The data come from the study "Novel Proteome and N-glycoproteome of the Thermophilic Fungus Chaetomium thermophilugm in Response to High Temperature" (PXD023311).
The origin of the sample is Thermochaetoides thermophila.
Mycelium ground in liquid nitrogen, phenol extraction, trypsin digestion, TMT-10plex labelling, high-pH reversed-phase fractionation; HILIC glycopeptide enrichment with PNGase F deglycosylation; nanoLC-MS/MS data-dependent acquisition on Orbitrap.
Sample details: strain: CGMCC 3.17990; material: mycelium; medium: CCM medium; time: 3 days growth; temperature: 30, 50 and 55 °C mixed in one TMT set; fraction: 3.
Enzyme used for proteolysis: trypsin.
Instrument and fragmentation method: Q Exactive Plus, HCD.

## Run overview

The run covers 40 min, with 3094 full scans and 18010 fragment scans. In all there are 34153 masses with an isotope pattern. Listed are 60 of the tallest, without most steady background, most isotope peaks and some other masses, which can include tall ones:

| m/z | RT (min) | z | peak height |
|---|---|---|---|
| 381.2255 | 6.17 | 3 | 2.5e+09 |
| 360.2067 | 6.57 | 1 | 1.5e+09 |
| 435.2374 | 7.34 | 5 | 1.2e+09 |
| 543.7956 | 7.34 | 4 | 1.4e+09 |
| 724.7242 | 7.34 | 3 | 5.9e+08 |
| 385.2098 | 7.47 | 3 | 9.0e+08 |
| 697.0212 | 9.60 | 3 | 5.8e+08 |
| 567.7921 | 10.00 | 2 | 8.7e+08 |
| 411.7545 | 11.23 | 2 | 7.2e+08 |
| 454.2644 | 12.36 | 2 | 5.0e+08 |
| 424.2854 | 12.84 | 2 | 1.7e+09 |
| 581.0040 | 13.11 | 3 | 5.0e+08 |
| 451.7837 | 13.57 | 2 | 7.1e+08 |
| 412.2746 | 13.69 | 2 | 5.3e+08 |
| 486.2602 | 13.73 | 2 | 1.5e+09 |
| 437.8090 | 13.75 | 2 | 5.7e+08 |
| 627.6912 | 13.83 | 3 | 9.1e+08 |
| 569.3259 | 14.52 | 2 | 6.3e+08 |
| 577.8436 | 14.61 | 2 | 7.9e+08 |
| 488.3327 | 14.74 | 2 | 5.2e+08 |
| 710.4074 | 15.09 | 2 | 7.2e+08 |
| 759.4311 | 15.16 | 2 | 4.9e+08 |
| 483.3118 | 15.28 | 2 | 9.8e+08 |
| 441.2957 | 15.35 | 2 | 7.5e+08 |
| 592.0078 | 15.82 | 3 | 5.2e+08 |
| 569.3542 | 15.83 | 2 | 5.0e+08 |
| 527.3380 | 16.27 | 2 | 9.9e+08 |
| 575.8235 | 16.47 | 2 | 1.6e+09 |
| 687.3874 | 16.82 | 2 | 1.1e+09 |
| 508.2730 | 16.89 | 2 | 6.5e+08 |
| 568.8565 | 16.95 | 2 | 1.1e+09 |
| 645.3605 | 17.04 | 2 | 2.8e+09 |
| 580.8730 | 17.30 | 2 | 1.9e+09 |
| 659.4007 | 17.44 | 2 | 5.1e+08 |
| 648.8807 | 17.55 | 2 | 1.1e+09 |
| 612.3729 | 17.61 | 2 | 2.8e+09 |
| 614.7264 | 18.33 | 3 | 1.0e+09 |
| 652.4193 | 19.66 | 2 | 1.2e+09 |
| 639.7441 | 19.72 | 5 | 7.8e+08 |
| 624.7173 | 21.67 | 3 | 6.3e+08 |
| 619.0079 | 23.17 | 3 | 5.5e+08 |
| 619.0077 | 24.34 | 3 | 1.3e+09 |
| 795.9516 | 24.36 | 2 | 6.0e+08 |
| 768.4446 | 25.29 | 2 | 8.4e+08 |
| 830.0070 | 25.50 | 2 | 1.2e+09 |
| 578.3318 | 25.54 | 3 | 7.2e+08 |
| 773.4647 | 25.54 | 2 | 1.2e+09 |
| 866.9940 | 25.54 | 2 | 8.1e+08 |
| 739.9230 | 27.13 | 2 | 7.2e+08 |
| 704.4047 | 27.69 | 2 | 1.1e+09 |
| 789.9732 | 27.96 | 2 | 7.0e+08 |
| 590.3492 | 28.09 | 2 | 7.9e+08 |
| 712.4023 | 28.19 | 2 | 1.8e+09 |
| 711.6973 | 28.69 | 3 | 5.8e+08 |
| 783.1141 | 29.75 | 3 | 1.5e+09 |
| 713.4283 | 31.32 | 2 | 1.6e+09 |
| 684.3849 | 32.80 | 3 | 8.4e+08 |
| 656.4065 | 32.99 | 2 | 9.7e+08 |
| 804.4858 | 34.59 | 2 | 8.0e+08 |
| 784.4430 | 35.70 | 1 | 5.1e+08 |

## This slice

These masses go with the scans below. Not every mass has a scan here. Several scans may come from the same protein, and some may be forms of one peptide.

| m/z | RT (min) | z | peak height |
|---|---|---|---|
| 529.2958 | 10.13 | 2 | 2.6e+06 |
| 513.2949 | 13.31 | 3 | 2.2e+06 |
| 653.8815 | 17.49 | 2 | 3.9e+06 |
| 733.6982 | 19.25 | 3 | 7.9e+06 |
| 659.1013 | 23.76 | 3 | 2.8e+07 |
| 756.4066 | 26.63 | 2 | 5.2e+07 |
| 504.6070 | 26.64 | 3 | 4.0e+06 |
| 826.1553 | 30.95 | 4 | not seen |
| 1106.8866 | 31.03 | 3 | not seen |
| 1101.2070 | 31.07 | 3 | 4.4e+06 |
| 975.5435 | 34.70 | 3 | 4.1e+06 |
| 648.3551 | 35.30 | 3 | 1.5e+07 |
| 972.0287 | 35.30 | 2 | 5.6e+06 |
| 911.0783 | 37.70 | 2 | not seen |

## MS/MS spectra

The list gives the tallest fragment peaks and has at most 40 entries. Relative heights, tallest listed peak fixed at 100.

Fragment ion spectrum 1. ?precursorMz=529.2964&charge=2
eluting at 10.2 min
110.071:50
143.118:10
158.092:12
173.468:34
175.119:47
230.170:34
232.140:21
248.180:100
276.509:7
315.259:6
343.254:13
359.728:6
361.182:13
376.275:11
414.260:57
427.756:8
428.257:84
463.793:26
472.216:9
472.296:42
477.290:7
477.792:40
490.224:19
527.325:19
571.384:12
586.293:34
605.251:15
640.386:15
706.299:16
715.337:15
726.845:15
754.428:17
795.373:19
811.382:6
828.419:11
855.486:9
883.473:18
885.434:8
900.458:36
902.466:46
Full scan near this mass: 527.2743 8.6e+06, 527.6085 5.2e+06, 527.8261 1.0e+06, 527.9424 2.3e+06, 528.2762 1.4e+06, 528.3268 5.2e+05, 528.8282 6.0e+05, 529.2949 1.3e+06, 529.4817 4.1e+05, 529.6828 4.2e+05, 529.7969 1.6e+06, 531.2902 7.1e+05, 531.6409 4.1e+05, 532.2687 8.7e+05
Candidates:
1. (tmt)-LEPANER: 99%
Protein: Peptidase M20 dimerisation domain-containing protein (CTHT_0041640, G0SAB1, Chaetomium thermophilum)
Fragment ions: 158.09 y1-NH3, 175.12 y1, 230.17 whole tag, 315.26 a1, 343.25 b1, 472.22 y4-NH3, 472.30 b2, 586.29 y5, 640.39 b4, 715.34 y6, 754.43 b5, 883.47 b6

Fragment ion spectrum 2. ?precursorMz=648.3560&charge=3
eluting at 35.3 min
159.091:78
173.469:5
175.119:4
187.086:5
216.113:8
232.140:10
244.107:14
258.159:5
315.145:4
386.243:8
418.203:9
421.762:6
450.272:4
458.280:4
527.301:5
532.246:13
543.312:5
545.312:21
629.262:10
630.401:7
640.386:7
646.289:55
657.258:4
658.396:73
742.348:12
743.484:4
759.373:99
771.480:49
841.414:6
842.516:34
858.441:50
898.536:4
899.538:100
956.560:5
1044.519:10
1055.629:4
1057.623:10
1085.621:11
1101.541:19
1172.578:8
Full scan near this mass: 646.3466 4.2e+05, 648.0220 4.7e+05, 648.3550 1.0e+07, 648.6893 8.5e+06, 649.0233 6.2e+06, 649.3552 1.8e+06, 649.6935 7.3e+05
Candidates:
1. (tmt)-DLSLLAGWVLNNGEGR: 99%
Protein: Amidohydrolase-related domain-containing protein (CTHT_0019320, G0S318, Chaetomium thermophilum)
Fragment ions: 159.09 imm(W), 175.12 y1, 216.11 internal GW-CO, 232.14 y2, 244.11 internal GW, 315.15 internal AGW, 418.20 y4, 458.28 b2, 527.30 b3-H2O, 532.25 y5, 545.31 b3, 629.26 y6-NH3, 630.40 a4, 640.39 b4-H2O, 646.29 y6, 658.40 b4, 742.35 y7-NH3, 743.48 a5, 759.37 y7, 771.48 b5, 841.41 y8-NH3, 842.52 b6, 858.44 y8, 899.54 b7, 1044.52 y9, 1057.62 a8, 1085.62 b8, 1101.54 y10, 1172.58 y11

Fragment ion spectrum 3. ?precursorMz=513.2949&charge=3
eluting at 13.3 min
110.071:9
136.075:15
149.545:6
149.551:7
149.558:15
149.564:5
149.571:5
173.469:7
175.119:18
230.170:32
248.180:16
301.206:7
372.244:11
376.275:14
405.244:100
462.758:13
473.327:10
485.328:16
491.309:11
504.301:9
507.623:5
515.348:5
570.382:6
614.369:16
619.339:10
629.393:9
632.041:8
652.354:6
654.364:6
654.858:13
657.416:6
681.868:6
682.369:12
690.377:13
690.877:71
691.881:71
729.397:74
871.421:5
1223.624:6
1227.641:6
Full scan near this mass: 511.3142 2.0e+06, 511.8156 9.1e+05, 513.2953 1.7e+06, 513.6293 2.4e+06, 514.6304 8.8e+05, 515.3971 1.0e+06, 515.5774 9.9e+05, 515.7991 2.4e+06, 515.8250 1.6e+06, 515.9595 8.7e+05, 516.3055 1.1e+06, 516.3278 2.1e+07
Candidates:
1. (tmt)-AALEDYNK(tmt)R: 99%
Protein: Histone-lysine N-methyltransferase, H3 lysine-79 specific (CTHT_0026740, G0S6M5, Chaetomium thermophilum)
Fragment ions: 136.08 imm(Y), 175.12 y1, 230.17 whole tag, 301.21 b1, 372.24 b2, 405.24 y4²⁺, 462.76 y5²⁺, 485.33 b3, 507.62 precursor-NH3³⁺, 515.35 y2-NH3, 614.37 b4, 619.34 y8²⁺, 629.39 y3-NH3, 729.40 b5

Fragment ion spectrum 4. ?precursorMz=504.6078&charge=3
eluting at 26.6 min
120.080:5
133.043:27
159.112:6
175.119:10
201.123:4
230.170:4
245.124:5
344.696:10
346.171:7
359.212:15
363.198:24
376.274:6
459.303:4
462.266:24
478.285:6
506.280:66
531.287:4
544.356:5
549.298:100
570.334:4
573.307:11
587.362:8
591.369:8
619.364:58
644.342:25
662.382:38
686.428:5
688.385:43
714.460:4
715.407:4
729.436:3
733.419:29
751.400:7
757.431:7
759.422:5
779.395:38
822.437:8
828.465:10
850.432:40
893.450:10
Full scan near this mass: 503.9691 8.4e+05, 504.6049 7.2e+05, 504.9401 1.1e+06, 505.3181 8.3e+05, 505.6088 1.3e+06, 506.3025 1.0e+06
Candidates:
1. (tmt)-EFIC(cam)ALSVTSR: 99%
Protein: Calcium-binding protein NCS-1 (CTHT_0030160, G0S3P8, Chaetomium thermophilum)
Fragment ions: 120.08 imm(F), 133.04 imm(C(cam)), 175.12 y1, 201.12 internal LS, 230.17 whole tag, 245.12 y2-NH3, 346.17 y3-NH3, 359.21 b1, 363.20 y3, 462.27 y4, 478.29 a2, 506.28 b2, 531.29 y5-H2O, 549.30 y5, 591.37 a3, 619.36 b3, 662.38 y6, 715.41 y7-H2O, 733.42 y7, 751.40 a4, 779.40 b4, 822.44 a5, 850.43 b5, 893.45 y8

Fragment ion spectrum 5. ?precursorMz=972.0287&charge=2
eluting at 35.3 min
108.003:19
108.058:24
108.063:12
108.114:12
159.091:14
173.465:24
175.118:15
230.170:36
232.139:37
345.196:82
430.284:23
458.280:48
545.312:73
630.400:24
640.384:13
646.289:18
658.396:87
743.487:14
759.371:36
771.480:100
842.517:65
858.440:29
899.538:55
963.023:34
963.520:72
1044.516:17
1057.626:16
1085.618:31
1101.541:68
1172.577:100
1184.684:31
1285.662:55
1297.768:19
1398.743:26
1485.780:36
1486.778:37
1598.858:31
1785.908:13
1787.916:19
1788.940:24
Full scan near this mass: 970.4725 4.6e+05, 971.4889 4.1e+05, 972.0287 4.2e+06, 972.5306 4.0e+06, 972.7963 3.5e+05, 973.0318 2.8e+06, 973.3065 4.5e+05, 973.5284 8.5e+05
The same neutral mass as scan 2, at another charge and at about the same time. The peaks in common include scan 2's y1, y2, y6, y7, y8, y9, y10 and y11.
Candidates:
1. (tmt)-DLSLLAGWVLNNGEGR: 99%
Protein: Amidohydrolase-related domain-containing protein (CTHT_0019320, G0S318, Chaetomium thermophilum)
Fragment ions: 159.09 imm(W), 175.12 y1, 230.17 whole tag, 232.14 y2, 345.20 b1, 430.28 a2, 458.28 b2, 545.31 b3, 630.40 a4, 640.38 b4-H2O, 646.29 y6, 658.40 b4, 743.49 a5, 759.37 y7, 771.48 b5, 842.52 b6, 858.44 y8, 899.54 b7, 963.02 precursor-H2O²⁺, 963.52 precursor-NH3²⁺, 1044.52 y9, 1057.63 a8, 1085.62 b8, 1101.54 y10, 1172.58 y11, 1184.68 b9, 1285.66 y12, 1297.77 b10, 1398.74 y13, 1485.78 y14, 1486.78 y14 13C, 1598.86 y15

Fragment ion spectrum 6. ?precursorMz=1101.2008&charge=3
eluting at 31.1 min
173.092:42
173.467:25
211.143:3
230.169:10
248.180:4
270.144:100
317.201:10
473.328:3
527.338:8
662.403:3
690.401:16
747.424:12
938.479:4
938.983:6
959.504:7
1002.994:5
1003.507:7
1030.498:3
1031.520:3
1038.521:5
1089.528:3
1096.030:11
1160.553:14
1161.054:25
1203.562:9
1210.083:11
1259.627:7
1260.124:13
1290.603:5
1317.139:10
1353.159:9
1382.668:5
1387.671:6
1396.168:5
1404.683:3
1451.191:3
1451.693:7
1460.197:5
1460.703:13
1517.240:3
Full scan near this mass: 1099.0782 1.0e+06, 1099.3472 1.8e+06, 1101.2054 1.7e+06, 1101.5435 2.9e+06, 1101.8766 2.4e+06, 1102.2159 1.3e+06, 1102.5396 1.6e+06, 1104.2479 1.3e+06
Candidates:
1. (tmt)-SPLYGPDEDSPMK(tmt)EADEVVDASQLPPG: 90%
Protein: Acetolactate synthase small subunit-like protein (CTHT_0008710, G0S046, Chaetomium thermophilum)
Fragment ions: 173.09 y2, 211.14 internal PL, 230.17 whole tag, 270.14 y3, 317.20 b1, 527.34 b3, 662.40 a4, 690.40 b4, 747.42 b5, 938.48 b13²⁺, 938.98 b13²⁺ 13C, 959.50 b7, 1002.99 b14²⁺, 1038.52 b15²⁺, 1096.03 b16²⁺, 1160.55 b17²⁺, 1161.05 b17²⁺ 13C, 1203.56 b9, 1210.08 b18²⁺, 1259.63 b19²⁺, 1260.12 b19²⁺ 13C, 1290.60 b10, 1317.14 b20²⁺, 1387.67 b11, 1396.17 b22²⁺, 1451.19 b23-H2O²⁺, 1451.69 b23-NH3²⁺, 1460.20 b23²⁺, 1460.70 b23²⁺ 13C

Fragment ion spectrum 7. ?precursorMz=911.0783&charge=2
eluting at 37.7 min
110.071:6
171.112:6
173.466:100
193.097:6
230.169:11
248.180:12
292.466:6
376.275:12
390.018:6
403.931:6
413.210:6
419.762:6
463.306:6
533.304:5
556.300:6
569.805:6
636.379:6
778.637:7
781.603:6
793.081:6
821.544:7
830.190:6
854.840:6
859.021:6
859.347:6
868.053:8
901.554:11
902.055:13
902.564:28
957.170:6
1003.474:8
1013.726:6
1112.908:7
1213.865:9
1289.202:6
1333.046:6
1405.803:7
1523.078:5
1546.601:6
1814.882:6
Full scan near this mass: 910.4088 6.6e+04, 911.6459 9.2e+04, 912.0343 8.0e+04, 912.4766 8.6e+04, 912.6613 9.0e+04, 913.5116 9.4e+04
Candidates: unassigned

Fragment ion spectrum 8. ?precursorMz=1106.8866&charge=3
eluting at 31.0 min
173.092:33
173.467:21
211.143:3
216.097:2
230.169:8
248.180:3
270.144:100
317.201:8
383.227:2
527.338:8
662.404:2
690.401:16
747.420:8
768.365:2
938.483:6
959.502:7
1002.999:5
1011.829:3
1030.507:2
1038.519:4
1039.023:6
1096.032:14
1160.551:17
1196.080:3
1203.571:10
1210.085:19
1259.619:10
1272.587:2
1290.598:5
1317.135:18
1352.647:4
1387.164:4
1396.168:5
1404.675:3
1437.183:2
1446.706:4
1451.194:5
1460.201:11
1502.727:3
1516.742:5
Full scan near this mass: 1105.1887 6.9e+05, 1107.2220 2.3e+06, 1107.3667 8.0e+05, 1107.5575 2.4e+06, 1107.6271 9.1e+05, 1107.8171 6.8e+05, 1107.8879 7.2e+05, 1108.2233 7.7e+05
Candidates:
1. (tmt)-SPLYGPDEDSPMK(tmt)EADEVVDASQLP(ox)PG via the M+1 peak: 60%
2. (tmt)-SPLYGPDEDSPMK(tmt)EADEVVDASQLPP(ox)G via the M+1 peak: 30%
Localization is not certain.
Protein: Acetolactate synthase small subunit-like protein (CTHT_0008710, G0S046, Chaetomium thermophilum)
Fragment ions for the leading candidate: 173.09 y2, 211.14 internal PL, 216.10 internal SQ, 230.17 whole tag, 317.20 b1, 527.34 b3, 662.40 a4, 690.40 b4, 747.42 b5, 938.48 b13²⁺, 959.50 b7, 1003.00 b14²⁺, 1038.52 b15²⁺, 1039.02 b15²⁺ 13C, 1096.03 b16²⁺, 1160.55 b17²⁺, 1203.57 b9, 1210.09 b18²⁺, 1259.62 b19²⁺, 1272.59 b10-H2O, 1290.60 b10, 1317.14 b20²⁺, 1352.65 b21²⁺, 1387.16 b22-H2O²⁺, 1396.17 b22²⁺, 1451.19 b23-H2O²⁺, 1460.20 b23²⁺, 1516.74 b24²⁺

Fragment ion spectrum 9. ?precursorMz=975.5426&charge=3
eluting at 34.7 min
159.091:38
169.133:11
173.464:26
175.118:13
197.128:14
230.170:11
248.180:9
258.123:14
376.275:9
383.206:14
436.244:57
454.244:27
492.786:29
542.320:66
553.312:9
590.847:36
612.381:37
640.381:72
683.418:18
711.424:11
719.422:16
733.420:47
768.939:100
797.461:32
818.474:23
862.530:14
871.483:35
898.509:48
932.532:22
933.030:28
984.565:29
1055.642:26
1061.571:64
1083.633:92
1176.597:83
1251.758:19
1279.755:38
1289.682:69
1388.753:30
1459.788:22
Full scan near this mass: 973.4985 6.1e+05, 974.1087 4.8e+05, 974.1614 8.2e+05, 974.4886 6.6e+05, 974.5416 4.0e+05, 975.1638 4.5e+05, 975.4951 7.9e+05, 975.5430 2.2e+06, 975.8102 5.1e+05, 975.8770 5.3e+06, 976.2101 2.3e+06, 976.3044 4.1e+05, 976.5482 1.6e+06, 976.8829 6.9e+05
Candidates:
1. (tmt)-RQLEDLVPVWAVLDYTNAPLVQR: 99%
Protein: Acetolactate synthase small subunit-like protein (CTHT_0008710, G0S046, Chaetomium thermophilum)
Fragment ions: 159.09 imm(W), 169.13 internal VP-CO, 175.12 y1, 197.13 internal VP, 230.17 whole tag, 258.12 internal WA, 383.21 internal PVW, 436.24 b5²⁺, 454.24 internal PVWA, 492.79 b6²⁺, 542.32 b7²⁺, 553.31 internal PVWAV, 590.85 b8²⁺, 612.38 y5, 640.38 b9²⁺, 683.42 y6, 733.42 b10²⁺, 768.94 b11²⁺, 797.46 y7, 818.47 b12²⁺, 871.48 b5, 898.51 y8, 932.53 b14²⁺, 933.03 b14²⁺ 13C, 984.57 b6, 1055.64 a7, 1061.57 y9, 1083.63 b7, 1176.60 y10, 1251.76 a9, 1279.76 b9, 1289.68 y11, 1388.75 y12, 1459.79 y13

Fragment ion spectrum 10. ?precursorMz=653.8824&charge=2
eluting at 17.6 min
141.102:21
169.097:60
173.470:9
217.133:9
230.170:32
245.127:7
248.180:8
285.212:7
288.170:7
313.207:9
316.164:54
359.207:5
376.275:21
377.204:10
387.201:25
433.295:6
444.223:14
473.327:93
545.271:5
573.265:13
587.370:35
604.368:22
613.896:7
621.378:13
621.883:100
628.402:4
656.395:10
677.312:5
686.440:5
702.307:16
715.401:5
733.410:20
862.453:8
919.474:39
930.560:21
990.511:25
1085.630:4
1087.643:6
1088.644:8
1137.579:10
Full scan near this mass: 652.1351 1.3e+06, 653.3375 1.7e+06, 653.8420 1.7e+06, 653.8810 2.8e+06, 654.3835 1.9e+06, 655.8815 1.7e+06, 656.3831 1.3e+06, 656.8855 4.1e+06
Candidates:
1. (tmt)-M(ox)PFVPNK(tmt): 85%
2. something unlisted: 15%
Protein: Aminomethyltransferase (CTHT_0009890, G0S0G0, Chaetomium thermophilum)
Fragment ions: 230.17 whole tag, 376.28 y1, 377.20 b1, 587.37 y3, 621.88 precursor-CH4SO²⁺, 656.40 b4-CH4SO, 686.44 y4, 930.56 y6

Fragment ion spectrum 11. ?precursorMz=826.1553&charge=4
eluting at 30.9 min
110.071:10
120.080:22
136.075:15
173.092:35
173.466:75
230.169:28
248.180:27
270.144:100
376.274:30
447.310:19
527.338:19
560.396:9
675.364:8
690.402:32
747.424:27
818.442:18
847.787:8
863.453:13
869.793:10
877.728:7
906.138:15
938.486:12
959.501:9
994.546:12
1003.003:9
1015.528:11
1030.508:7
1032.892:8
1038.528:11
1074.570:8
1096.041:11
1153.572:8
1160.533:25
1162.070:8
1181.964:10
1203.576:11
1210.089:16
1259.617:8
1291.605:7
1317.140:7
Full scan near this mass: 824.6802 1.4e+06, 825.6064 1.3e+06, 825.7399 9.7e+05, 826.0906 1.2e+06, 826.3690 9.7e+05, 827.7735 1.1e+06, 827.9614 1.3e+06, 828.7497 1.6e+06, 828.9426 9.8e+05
The same neutral mass as scan 6, at another charge and at about the same time. Shared peaks include that scan's b14²⁺, b15²⁺, b16²⁺, b18²⁺, b19²⁺, b20²⁺, y2 and y3.
Candidates:
1. (tmt)-SPLYGPDEDSPMK(tmt)EADEVVDASQLPPG: 99%
Protein: Acetolactate synthase small subunit-like protein (CTHT_0008710, G0S046, Chaetomium thermophilum)
Fragment ions: 136.08 imm(Y), 173.09 y2, 230.17 whole tag, 270.14 y3, 527.34 b3, 690.40 b4, 747.42 b5, 938.49 b13²⁺, 959.50 b7, 1003.00 b14²⁺, 1038.53 b15²⁺, 1096.04 b16²⁺, 1203.58 b9, 1210.09 b18²⁺, 1259.62 b19²⁺, 1317.14 b20²⁺

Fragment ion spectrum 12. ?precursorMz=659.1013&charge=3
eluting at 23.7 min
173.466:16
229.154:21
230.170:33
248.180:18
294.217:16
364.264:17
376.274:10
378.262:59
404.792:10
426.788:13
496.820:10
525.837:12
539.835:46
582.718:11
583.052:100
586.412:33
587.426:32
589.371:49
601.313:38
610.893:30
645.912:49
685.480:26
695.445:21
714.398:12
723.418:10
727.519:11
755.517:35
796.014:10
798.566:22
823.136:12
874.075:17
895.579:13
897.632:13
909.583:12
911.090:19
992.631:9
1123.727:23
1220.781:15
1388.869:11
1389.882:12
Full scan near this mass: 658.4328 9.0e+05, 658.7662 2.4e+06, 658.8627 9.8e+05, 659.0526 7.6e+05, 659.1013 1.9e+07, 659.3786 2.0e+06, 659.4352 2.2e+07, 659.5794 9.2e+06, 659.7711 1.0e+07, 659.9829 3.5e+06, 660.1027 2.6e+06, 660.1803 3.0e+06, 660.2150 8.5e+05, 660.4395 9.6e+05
Candidates:
1. (tmt)-K(tmt)PAPPEVLVK(tmt)PL: 99%
Protein: Large ribosomal subunit protein uL4m (CTHT_0028910, G0S7V1, Chaetomium thermophilum)
Fragment ions: 229.15 y2, 230.17 whole tag, 294.22 b1²⁺, 378.26 b3²⁺, 426.79 b4²⁺, 539.84 b6²⁺, 586.41 y3, 587.43 b1, 589.37 b7²⁺, 610.89 y9²⁺, 645.91 b8²⁺, 685.48 y4, 695.45 b9²⁺, 727.52 a3, 755.52 b3, 798.57 y5, 874.08 b10²⁺, 895.58 internal PEVLVK(tmt), 897.63 y6, 1123.73 y8, 1220.78 y9, 1388.87 y11, 1389.88 b9

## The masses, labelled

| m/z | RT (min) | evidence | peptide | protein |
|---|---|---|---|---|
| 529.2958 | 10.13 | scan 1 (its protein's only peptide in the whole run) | (tmt)-LEPANER | Peptidase M20 dimerisation domain-containing protein (G0SAB1) (rests on one peptide) |
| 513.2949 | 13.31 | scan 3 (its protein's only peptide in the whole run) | (tmt)-AALEDYNK(tmt)R | Histone-lysine N-methyltransferase, H3 lysine-79 specific (G0S6M5) (rests on one peptide) |
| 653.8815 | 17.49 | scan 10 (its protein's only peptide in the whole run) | (tmt)-M(ox)PFVPNK(tmt) | Aminomethyltransferase (G0S0G0) (rests on one peptide) |
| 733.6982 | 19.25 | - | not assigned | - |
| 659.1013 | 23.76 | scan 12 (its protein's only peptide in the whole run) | (tmt)-K(tmt)PAPPEVLVK(tmt)PL | Large ribosomal subunit protein uL4m (G0S7V1) (rests on one peptide) |
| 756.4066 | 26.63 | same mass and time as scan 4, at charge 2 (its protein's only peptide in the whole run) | (tmt)-EFIC(cam)ALSVTSR | Calcium-binding protein NCS-1 (G0S3P8) (rests on one peptide) |
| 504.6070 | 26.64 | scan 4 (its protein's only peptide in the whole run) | (tmt)-EFIC(cam)ALSVTSR | Calcium-binding protein NCS-1 (G0S3P8) (rests on one peptide) |
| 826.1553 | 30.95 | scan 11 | (tmt)-SPLYGPDEDSPMK(tmt)EADEVVDASQLPPG | Acetolactate synthase small subunit-like protein (G0S046) |
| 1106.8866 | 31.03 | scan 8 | (tmt)-SPLYGPDEDSPMK(tmt)EADEVVDASQLP(ox)PG via the M+1 peak (site uncertain) | Acetolactate synthase small subunit-like protein (G0S046) |
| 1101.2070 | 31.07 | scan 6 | (tmt)-SPLYGPDEDSPMK(tmt)EADEVVDASQLPPG | Acetolactate synthase small subunit-like protein (G0S046) |
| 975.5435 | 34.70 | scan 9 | (tmt)-RQLEDLVPVWAVLDYTNAPLVQR | Acetolactate synthase small subunit-like protein (G0S046) |
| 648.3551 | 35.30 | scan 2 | (tmt)-DLSLLAGWVLNNGEGR | Amidohydrolase-related domain-containing protein (G0S318) |
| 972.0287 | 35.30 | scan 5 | (tmt)-DLSLLAGWVLNNGEGR | Amidohydrolase-related domain-containing protein (G0S318) |
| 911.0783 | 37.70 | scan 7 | not assigned | - |

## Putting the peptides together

- Scans 6, 8, 9 and 11: 2 peptides of Acetolactate synthase small subunit-like protein (CTHT_0008710, G0S046, Chaetomium thermophilum). These scans cover residues 147-169 and 299-325 of its 325 residues.